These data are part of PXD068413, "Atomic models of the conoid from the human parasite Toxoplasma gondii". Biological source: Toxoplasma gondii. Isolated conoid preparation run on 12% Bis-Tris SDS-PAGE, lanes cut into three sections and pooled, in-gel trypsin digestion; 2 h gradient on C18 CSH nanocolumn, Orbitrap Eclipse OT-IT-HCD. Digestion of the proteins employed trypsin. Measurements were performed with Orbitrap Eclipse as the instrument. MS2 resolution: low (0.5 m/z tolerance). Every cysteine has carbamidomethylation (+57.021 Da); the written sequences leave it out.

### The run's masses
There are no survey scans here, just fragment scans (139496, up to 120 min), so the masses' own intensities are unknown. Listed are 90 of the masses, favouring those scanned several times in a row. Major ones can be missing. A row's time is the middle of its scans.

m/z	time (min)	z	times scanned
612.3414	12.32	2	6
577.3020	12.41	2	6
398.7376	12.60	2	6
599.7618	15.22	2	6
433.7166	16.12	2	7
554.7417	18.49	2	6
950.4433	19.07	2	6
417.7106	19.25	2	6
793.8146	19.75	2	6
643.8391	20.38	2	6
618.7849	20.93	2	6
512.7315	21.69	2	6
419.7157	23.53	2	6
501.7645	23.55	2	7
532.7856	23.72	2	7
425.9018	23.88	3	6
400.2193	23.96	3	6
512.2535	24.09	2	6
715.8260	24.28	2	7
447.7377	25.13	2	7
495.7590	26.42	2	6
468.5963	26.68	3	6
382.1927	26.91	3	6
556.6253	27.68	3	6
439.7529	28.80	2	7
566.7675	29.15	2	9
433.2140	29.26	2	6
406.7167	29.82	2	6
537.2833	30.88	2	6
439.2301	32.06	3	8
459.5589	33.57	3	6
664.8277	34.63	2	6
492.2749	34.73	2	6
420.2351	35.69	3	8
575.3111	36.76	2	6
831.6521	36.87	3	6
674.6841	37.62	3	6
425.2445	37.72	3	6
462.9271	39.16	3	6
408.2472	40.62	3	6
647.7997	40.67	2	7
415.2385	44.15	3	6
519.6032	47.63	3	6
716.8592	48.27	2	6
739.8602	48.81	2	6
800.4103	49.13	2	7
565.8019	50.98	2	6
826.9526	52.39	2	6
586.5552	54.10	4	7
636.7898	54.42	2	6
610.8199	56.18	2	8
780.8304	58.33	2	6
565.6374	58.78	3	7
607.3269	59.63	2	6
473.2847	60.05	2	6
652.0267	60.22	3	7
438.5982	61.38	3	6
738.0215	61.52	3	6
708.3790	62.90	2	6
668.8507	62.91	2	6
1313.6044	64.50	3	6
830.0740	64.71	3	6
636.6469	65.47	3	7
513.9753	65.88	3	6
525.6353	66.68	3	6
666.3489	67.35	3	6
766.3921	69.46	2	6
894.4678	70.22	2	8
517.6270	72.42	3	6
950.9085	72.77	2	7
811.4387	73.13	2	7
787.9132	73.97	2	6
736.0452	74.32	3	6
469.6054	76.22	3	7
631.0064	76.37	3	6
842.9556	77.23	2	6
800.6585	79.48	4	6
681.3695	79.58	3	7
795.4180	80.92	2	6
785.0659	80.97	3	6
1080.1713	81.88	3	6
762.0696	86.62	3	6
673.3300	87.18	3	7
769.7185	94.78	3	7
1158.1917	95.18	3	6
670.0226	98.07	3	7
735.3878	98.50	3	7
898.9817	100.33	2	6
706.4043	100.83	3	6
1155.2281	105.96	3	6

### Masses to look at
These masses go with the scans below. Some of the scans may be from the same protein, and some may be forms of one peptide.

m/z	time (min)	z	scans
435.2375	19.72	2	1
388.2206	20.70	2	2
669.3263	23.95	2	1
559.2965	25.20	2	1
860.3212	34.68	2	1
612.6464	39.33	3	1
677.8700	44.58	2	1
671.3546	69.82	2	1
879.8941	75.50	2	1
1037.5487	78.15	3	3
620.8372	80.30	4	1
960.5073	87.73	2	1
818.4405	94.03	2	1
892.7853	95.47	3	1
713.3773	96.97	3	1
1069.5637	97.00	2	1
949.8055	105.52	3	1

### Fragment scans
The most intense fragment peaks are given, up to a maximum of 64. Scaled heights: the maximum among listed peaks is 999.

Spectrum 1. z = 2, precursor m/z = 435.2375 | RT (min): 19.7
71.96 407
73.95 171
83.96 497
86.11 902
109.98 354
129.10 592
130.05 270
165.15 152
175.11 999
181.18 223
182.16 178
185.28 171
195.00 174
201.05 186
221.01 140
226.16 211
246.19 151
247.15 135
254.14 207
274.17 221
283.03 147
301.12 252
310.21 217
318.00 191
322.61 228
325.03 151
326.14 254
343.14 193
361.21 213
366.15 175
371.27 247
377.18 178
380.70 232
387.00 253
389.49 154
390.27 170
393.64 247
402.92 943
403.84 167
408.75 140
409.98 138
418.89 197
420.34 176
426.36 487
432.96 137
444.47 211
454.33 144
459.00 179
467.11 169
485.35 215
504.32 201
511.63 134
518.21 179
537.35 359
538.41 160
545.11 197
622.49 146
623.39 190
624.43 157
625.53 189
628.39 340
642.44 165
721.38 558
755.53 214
Labelled peaks: none
Likeliest peptide: no reliable match

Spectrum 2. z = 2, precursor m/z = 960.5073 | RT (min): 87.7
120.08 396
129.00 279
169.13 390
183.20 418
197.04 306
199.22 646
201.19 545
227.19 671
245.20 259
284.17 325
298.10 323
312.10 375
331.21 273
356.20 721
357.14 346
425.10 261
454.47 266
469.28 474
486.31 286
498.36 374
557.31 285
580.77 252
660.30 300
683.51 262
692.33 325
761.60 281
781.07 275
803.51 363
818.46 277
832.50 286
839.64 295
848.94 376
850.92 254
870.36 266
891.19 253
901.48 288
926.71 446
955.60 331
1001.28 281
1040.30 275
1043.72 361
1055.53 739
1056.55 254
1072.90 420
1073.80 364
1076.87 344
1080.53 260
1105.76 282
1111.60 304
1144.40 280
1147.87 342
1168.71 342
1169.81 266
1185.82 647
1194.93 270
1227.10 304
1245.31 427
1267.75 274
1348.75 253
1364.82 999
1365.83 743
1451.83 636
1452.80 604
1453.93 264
Labelled peaks:
ion	m/z
y7	692.33
y8 +F	839.64
y9 +S	926.71
y10 +E	1055.53
y11 +L	1168.71
y13 +PV	1364.82
y14 +S	1451.83
b2 +IL	227.19
b3 +E	356.20
b4 +I	469.28
y2-17	245.20
a2	199.22
y12 or b12-18	1267.75
immonium F	120.08
y10 13C	1056.55
y11 13C	1169.81
y13 13C	1365.83
y14 13C	1452.80
Likeliest peptide: ILEISPVLESFGNASTSR (0.99)
From: Myosin G (TGME49_314780, A0A125YV37)

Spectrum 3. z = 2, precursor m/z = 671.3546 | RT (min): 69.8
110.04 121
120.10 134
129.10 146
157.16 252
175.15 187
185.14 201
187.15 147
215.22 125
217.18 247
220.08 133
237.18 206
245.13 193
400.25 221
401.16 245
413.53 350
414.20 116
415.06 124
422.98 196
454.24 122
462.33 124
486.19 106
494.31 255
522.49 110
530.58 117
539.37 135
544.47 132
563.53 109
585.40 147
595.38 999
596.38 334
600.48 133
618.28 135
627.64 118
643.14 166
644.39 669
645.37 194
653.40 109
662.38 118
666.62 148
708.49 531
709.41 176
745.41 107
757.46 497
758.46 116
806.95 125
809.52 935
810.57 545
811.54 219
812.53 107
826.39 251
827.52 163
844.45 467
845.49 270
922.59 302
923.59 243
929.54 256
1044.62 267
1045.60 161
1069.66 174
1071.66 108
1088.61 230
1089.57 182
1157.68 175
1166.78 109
Labelled peaks:
ion	m/z
y1 +R	175.15
y6	644.39
y7 +L	757.46
y9 +GD	929.54
y10 +D	1044.62
y11 +L	1157.68
b2 +LA	185.14
b6	585.40
y2-17	245.13
a2 or y1-18	157.16
precursor-18^2	662.38
y6 13C	645.37
y7 13C	758.46
y10 13C	1045.60
Likeliest peptide: LALDGDLPGDLSR (0.99)
From: Myosin G (TGME49_314780, A0A125YV37)

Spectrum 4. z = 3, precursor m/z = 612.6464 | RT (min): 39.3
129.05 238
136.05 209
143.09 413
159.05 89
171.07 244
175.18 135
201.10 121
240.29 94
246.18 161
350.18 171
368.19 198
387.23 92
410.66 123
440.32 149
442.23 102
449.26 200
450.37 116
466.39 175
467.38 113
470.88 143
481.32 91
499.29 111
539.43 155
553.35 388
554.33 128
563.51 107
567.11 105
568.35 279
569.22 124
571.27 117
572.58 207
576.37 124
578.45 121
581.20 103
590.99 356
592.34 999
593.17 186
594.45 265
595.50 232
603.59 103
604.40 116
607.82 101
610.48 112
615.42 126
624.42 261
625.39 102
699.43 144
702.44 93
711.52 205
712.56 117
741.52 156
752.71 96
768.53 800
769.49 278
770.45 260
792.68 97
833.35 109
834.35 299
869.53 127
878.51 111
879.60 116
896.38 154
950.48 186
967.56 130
Labelled peaks:
ion	m/z
y1 +R	175.18
y4 +GFS	466.39
y5 +S	553.35
y6 +A	624.42
y7 +S	711.52
y8 +G	768.53
y10 +AQ	967.56
b5	499.29
b7 +EL	741.52
b8 +Q	869.53
b9^2 +A	470.88
b11^2 +QG	563.51
a2	143.09
y5 13C	554.33
y6 13C	625.39
y7 13C	712.56
y8 13C	769.49
Likeliest peptide: GLAEKELQAQGSASGFSR (0.99)
From: Mitochondrial import inner membrane translocase subunit (TGME49_254610, A0A125YM31)

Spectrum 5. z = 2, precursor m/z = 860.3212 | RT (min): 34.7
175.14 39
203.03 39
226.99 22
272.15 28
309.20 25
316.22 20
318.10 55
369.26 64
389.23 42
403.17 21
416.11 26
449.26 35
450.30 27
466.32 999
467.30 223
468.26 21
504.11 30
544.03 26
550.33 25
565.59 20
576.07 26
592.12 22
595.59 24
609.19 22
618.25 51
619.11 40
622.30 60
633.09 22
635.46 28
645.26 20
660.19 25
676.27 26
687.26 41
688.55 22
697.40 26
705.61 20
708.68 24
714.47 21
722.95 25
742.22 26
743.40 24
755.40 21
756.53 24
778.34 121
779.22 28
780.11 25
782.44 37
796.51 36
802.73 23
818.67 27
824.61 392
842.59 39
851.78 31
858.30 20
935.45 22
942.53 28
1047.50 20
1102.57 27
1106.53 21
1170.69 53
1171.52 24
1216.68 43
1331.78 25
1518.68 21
Labelled peaks:
ion	m/z
y2 +PR	272.15
y3 +P	369.26
y4 +P	466.32
y6 +GV	622.30
y7 +C	782.44
y8 +C	942.53
y9 +C	1102.57
y10 +N	1216.68
b1 +[+42.0106]-C	203.03
b2 +D	318.10
b3 +A	389.23
b4 +D	504.11
b5 +N	618.25
b6 +C	778.34
y4-17	449.26
y4 13C	467.30
b6 13C	779.22
Likeliest peptide: [+42.0106]-CDADNCCCGVPPPR (0.99)
From: Transmembrane protein (TGME49_253690, A0A125YUU8)

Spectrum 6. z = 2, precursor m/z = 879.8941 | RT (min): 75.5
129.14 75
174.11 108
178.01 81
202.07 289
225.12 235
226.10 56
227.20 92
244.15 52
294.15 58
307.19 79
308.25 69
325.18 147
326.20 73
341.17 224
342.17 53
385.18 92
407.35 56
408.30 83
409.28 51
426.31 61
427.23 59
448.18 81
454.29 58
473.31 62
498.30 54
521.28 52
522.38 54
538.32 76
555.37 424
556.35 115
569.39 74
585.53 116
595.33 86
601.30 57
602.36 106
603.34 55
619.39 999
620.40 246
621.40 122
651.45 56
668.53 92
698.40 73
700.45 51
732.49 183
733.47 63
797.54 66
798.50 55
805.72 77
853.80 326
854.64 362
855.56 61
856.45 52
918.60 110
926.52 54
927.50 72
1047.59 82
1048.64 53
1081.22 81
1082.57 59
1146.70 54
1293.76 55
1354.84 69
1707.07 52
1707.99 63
Labelled peaks: none
Likeliest peptide: no peptide assigned

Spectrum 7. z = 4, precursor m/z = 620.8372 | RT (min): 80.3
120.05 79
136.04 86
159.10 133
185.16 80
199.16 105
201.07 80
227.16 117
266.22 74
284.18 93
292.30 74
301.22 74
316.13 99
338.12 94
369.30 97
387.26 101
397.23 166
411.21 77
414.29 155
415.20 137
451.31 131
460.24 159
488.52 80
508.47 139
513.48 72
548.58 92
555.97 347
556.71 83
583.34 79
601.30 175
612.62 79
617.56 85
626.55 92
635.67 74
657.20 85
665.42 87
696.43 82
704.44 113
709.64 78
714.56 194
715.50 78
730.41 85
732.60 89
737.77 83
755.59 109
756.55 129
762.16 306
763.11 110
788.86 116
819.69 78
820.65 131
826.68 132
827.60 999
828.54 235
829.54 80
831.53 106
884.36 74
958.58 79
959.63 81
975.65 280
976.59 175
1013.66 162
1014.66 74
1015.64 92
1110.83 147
Labelled peaks:
ion	m/z
y2 +YR	338.12
y3 +I	451.31
y5 +AL	635.67
y9	975.65
y9^2	488.52
y12^2 +SLH	657.20
y14^2 +PL	762.16
y14^3	508.47
y15^2 +D	819.69
y16^2 +E	884.36
b3^2 +RPM[+15.9949]	201.07
b5 +LS	601.30
b5^2	301.22
b6 +L	714.56
b19^2	1015.64
b5-18	583.34
b6-18	696.43
immonium Y	136.04
b6 13C	715.50
y9 13C	976.59
Likeliest peptide: RPM[+15.9949]LSLEDPLSLHPATAALIYR (0.99)
From: Myosin G (TGME49_314780, A0A125YV37)

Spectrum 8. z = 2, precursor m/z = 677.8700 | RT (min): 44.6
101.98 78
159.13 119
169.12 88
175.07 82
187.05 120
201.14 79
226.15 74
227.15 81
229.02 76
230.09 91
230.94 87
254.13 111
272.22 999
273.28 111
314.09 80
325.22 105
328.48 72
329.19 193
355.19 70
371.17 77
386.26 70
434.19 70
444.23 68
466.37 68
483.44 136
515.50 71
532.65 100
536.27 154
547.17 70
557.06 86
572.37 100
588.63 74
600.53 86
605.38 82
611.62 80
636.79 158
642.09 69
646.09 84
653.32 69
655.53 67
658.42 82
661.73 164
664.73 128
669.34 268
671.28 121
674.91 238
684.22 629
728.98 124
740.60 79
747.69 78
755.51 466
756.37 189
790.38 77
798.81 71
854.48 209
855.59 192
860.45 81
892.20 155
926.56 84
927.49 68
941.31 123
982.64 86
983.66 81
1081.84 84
Labelled peaks:
ion	m/z
y1 +R	175.07
y6	684.22
y7 +A	755.51
y8 +V	854.48
y9 +Q	982.64
b2 +SA	159.13
b7	671.28
b4-18	355.19
b7-18	653.32
a6	572.37
b3-18 or y2-18	254.13
y2 or b3	272.22
y7 13C	756.37
Likeliest peptide: SALTQVAPVTDPR (0.99)
From: Myosin G (TGME49_314780, A0A125YV37)

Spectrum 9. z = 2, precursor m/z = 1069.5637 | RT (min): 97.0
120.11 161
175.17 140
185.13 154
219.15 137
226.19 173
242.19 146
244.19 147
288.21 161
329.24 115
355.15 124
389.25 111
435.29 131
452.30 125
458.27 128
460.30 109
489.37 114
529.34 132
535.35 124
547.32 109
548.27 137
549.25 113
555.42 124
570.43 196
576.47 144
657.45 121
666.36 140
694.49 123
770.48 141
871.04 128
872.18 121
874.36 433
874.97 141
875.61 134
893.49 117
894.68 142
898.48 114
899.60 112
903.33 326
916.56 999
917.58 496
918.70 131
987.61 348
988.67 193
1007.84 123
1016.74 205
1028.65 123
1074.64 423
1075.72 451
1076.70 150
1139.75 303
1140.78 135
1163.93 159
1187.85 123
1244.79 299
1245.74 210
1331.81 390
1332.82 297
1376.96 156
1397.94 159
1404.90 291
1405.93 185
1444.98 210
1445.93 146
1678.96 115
Labelled peaks:
ion	m/z
y5	489.37
y6 +S	576.47
y10	916.56
y11 +A	987.61
y12 +S	1074.64
y13 +L	1187.85
y14 +G	1244.79
y15 +S	1331.81
y16 +L	1444.98
y18 +SF	1678.96
b2 +FA	219.15
b4 +IQ	460.30
b5 +S	547.32
b6 +F	694.49
b8 +LS	894.68
b14	1376.96
y10-18	898.48
b5-18	529.34
y15^2 or a6	666.36
y10 13C	917.58
y11 13C	988.67
y14 13C	1245.74
y15 13C	1332.82
y16 13C	1445.93
Likeliest peptide: FAIQSFLSGLSAPGGESTGAIK (0.99)
From: Myosin G (TGME49_314780, A0A125YV37)

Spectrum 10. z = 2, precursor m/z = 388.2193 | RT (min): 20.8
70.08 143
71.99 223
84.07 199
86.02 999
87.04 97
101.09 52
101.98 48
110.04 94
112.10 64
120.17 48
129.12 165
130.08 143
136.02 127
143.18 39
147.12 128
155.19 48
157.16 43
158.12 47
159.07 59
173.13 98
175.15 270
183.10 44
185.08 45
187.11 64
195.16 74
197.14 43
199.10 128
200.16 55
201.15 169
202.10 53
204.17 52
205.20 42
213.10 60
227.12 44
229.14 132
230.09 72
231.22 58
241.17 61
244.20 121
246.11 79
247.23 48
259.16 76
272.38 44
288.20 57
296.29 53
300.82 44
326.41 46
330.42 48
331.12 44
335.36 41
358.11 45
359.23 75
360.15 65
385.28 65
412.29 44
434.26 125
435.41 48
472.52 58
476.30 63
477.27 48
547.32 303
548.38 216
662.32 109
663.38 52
Labelled peaks:
ion	m/z
y1 +R	175.15
y2 +A	246.11
y4 +ST	434.26
y5 +I	547.32
y6 +D	662.32
b2 +LD	229.14
y1-18	157.16
y1-17	158.12
a2	201.15
y4 13C	435.41
y6 13C	663.38
Likeliest peptide: LDISTAR (0.95)
From: CERLI1-like PH domain-containing protein (TGME49_315160, A0A125YS78)

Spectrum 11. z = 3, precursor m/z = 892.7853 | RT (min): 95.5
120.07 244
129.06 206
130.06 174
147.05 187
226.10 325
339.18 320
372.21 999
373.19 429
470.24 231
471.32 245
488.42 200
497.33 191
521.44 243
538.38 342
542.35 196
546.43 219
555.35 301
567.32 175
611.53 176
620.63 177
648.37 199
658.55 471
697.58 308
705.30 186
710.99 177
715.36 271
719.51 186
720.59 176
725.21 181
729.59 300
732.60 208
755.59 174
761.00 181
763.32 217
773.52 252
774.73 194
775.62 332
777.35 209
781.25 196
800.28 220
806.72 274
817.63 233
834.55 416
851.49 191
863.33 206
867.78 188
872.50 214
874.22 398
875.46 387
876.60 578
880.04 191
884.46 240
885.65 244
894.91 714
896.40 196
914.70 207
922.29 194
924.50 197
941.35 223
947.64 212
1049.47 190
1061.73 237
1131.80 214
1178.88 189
Labelled peaks:
ion	m/z
y3 +PQK	372.21
y4 +V	471.32
y5 +A	542.35
y7 +EY	834.55
y8 +L	947.64
y10 +AL	1131.80
b5	488.42
b7 +GL	658.55
b8 +A	729.59
b10 +GV	885.65
b17^2	773.52
b20^2 +ALL	922.29
y7-17	817.63
b5-18	470.24
Likeliest peptide: DAETAGLAGVESSGTAQALLEYAVPQK (0.90)
From: RING-type E3 ubiquitin transferase (TGME49_305940, A0A125YUW2)

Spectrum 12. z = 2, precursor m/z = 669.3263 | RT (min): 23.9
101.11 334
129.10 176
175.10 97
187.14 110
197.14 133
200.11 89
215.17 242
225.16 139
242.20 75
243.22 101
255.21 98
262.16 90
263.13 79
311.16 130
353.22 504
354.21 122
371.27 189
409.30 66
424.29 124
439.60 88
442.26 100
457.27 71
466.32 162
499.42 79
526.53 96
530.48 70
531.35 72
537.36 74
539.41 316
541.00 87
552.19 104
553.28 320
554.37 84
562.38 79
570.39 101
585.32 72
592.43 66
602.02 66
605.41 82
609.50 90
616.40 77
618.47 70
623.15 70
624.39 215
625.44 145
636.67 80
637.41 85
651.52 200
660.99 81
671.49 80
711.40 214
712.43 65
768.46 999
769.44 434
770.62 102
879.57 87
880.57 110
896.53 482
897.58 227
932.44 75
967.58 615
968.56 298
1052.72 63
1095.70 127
Against scan 4, the neutral mass is about 498.28 Da lighter. Recurring here: that scan's y1, y4, y5, y6, y7, y8 and y10. Moved by the same mass: scan 4's b7 to 243.22 (b2 here), b8 to 371.27 (b3 here).
Labelled peaks:
ion	m/z
y1 +R	175.10
y2 +S	262.16
y3 +F	409.30
y4 +G	466.32
y5 +S	553.28
y6 +A	624.39
y7 +S	711.40
y8 +G	768.46
y9 +Q	896.53
y10 +A	967.58
y11 +Q	1095.70
b2 +EL	243.22
b3 +Q	371.27
b4 +A	442.26
b5 +Q	570.39
y11-18^2	539.41
b2-18	225.16
b3-18	353.22
b4-18	424.29
a2	215.17
y5 13C	554.37
y7 13C	712.43
y8 13C	769.44
y9 13C	897.58
y10 13C	968.56
Likeliest peptide: ELQAQGSASGFSR (0.99)
From: Mitochondrial import inner membrane translocase subunit (TGME49_254610, A0A125YM31)

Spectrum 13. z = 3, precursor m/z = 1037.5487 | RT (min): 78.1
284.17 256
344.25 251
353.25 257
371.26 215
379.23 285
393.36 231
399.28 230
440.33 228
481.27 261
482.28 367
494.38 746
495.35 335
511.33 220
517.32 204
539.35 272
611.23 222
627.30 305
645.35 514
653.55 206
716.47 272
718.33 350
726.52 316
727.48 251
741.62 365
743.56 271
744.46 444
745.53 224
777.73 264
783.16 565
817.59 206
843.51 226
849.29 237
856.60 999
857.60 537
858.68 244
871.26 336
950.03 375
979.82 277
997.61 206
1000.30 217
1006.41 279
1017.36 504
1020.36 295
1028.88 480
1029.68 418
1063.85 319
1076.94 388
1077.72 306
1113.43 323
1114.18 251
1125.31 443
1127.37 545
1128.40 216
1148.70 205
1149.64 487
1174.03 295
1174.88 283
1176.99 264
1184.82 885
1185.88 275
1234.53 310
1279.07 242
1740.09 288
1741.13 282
Labelled peaks:
ion	m/z
y5	494.38
y9	856.60
y22^2	1063.85
y23^2 +V	1113.43
y24^2 +A	1148.70
b5	517.32
b6 +Q	645.35
b7 +V	744.46
b24^2	1176.99
y4-18	379.23
y8-18	741.62
b3-18	284.17
b4-18	371.26
b6-18	627.30
a7	716.47
y18 or b18	1740.09
y5 13C	495.35
b7 13C	745.53
y9 13C	857.60
Likeliest peptide: EATSQQVAAVEVSAPISAAHAVHPPPAPPLAP (0.90)
From: Transmembrane protein (TGME49_253690, A0A125YUU8)

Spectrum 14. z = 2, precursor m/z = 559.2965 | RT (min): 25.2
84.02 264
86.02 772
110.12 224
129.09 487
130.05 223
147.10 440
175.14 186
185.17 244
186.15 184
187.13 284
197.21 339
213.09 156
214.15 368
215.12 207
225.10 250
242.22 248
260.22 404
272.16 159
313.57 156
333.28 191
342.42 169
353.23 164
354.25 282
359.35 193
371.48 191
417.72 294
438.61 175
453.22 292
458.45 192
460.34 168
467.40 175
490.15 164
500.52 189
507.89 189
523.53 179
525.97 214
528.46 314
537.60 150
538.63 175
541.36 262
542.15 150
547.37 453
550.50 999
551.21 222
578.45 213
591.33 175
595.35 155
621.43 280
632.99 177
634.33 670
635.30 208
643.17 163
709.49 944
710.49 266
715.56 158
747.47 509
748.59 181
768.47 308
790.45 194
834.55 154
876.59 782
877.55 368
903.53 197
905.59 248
Labelled peaks:
ion	m/z
y1 +R	175.14
y3 +PS	359.35
y4 +T	460.34
y5 +S	547.37
y6 +S	634.33
y7 +L	747.47
y8 +E	876.59
b2 +QL	242.22
b2-17	225.10
b3-18	353.23
b3-17	354.25
b4-17	467.40
a2	214.15
precursor-18^2	550.50
immonium L/I	86.02
y6 13C	635.30
y7 13C	748.59
y8 13C	877.55
Likeliest peptide: QLELSSTPSR (0.99)
From: Myosin G (TGME49_314780, A0A125YV37)

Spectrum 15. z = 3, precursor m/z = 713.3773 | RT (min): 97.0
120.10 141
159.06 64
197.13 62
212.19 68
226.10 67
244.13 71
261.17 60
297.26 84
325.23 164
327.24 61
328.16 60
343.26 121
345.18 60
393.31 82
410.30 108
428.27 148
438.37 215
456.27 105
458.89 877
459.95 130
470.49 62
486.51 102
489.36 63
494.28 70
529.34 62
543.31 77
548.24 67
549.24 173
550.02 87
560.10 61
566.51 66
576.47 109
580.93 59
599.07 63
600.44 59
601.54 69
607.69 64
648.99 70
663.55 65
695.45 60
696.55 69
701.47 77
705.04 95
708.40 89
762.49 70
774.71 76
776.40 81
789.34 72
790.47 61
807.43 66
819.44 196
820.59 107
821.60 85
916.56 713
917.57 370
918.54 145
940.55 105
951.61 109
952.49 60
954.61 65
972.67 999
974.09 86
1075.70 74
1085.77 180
Labelled peaks:
ion	m/z
y5	489.36
y8 +GES	762.49
y9 +G	819.44
y9^2	410.30
y10 +P	916.56
y10^2	458.89
y11^2 +A	494.28
b7	807.43
b9 +SG	951.61
b15-18^2	708.40
y6 or b11^2	576.47
immonium F	120.10
y9 13C	820.59
y10 13C	917.57
b9 13C	952.49
Likeliest peptide: FAIQSFLSGLSAPGGESTGAIK (0.90)
From: Myosin G (TGME49_314780, A0A125YV37)

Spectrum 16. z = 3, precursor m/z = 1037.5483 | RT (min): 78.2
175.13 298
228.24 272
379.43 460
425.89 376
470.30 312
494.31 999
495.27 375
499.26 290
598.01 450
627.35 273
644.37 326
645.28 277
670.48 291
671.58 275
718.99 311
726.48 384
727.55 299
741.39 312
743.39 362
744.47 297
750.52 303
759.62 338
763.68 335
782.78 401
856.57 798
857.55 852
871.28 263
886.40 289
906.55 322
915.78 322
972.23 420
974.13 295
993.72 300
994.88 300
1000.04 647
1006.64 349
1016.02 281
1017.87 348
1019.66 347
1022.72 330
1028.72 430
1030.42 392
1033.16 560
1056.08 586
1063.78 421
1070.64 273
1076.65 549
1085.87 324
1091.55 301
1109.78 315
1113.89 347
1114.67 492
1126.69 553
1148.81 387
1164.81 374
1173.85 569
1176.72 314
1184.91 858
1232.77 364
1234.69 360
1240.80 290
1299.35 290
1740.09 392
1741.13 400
Same precursor as scan 13 and at about the same time. The peaks in common include that scan's b24^2, y5, y9, y22^2 and y24^2.
Labelled peaks:
ion	m/z
y5	494.31
y8 +PPA	759.62
y9 +P	856.57
y10 +H	993.72
y18	1740.09
y22^2	1063.78
y24^2 +AV	1148.81
b9	886.40
b11 +VE	1114.67
b24^2	1176.72
y4-18	379.43
b5-18	499.26
b6-18	627.35
b7-18	726.48
y5 13C	495.27
y18 13C	1741.13
Likeliest peptide: EATSQQVAAVEVSAPISAAHAVHPPPAPPLAP (0.90)
From: Transmembrane protein (TGME49_253690, A0A125YUU8)

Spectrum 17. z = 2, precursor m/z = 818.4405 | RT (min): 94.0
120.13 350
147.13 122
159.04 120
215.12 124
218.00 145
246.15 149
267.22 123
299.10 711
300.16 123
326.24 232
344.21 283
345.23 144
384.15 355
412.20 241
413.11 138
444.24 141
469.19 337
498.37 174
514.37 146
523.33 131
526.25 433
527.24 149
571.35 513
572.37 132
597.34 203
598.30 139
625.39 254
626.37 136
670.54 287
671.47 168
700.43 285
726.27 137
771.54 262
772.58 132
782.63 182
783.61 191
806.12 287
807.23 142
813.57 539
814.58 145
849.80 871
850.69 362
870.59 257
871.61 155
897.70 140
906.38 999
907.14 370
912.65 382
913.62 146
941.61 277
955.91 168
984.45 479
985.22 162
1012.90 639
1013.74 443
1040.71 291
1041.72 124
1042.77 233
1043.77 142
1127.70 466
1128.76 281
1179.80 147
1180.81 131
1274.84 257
Labelled peaks:
ion	m/z
y4	514.37
y5 +G	571.35
y6 +E	700.43
y7 +L	813.57
y8 +V	912.65
y9 +Q	1040.71
y10 +S	1127.70
y11 +F	1274.84
b2 +LT	215.12
b3-18	344.21
immonium F	120.13
y5 13C	572.37
y7 13C	814.58
y8 13C	913.62
y9 13C	1041.72
y10 13C	1128.76
Likeliest peptide: LTFFSQVLEGPLER (0.99)
From: CERLI1-like PH domain-containing protein (TGME49_315160, A0A125YS78)

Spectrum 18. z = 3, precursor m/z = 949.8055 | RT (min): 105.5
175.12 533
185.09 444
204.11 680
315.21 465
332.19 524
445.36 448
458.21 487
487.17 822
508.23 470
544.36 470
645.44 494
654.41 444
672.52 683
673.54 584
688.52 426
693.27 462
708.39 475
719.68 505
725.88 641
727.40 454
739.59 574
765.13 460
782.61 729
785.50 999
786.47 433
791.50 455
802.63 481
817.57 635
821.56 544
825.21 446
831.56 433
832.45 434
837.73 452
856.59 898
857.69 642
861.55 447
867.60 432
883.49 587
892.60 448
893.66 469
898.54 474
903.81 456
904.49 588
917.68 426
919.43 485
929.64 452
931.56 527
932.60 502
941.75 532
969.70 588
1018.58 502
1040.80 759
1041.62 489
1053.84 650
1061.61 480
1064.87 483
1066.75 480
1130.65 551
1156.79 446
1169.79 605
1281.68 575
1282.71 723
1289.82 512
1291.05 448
Labelled peaks:
ion	m/z
y2 +GK	204.11
y3 +Q	332.19
y4 +L	445.36
y5 +V	544.36
y6 +Q	672.52
y7 +L	785.50
y8 +A	856.59
y9 +L	969.70
y10 +A	1040.80
y11 +E	1169.79
y12 +L	1282.71
y16^2	892.60
b2 +SS	175.12
b16^2	903.81
y6-18	654.41
y7 13C	786.47
y10 13C	1041.62
Likeliest peptide: SSTDDTDNKVEEQDLEALALQVLQGK at M+1 (0.98)
From: ATP-dependent RNA helicase (TGME49_244000, S8GPL4)

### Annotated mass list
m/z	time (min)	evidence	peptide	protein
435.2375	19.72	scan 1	unlabelled	-
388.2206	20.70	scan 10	LDISTAR	CERLI1-like PH domain-containing protein (A0A125YS78)
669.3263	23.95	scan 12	ELQAQGSASGFSR	Mitochondrial import inner membrane translocase subunit (A0A125YM31)
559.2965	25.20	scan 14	QLELSSTPSR	Myosin G (A0A125YV37)
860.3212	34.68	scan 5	[+42.0106]-CDADNCCCGVPPPR	Transmembrane protein (A0A125YUU8)
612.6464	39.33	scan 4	GLAEKELQAQGSASGFSR	Mitochondrial import inner membrane translocase subunit (A0A125YM31)
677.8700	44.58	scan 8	SALTQVAPVTDPR	Myosin G (A0A125YV37)
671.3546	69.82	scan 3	LALDGDLPGDLSR	Myosin G (A0A125YV37)
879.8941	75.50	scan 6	unlabelled	-
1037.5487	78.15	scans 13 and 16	EATSQQVAAVEVSAPISAAHAVHPPPAPPLAP	Transmembrane protein (A0A125YUU8)
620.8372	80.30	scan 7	RPM[+15.9949]LSLEDPLSLHPATAALIYR	Myosin G (A0A125YV37)
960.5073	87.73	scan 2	ILEISPVLESFGNASTSR	Myosin G (A0A125YV37)
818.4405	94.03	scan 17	LTFFSQVLEGPLER	CERLI1-like PH domain-containing protein (A0A125YS78)
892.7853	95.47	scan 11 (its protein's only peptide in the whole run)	DAETAGLAGVESSGTAQALLEYAVPQK	RING-type E3 ubiquitin transferase (A0A125YUW2) (rests on one peptide)
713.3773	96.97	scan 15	FAIQSFLSGLSAPGGESTGAIK	Myosin G (A0A125YV37)
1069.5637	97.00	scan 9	FAIQSFLSGLSAPGGESTGAIK	Myosin G (A0A125YV37)
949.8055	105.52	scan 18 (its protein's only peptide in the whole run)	SSTDDTDNKVEEQDLEALALQVLQGK at M+1	ATP-dependent RNA helicase (S8GPL4) (rests on one peptide)

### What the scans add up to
- Scans 2, 3, 7, 8, 9, 14 and 15: 6 peptides of Myosin G (TGME49_314780, A0A125YV37). These scans cover residues 50-62, 244-261, 1009-1018, 1454-1475, 1536-1548 and 1612-1633 of its 2059 residues.
- Scans 4 and 12: 2 peptides of Mitochondrial import inner membrane translocase subunit (TGME49_254610, A0A125YM31). These scans cover residues 74-91 of its 91 residues.
- Scans 5, 13 and 16: 2 peptides of Transmembrane protein (TGME49_253690, A0A125YUU8). These scans cover residues 2-15 and 88-119 of its 119 residues.
- Scans 10 and 17: 2 peptides of CERLI1-like PH domain-containing protein (TGME49_315160, A0A125YS78). These scans cover residues 222-235 and 391-397 of its 437 residues.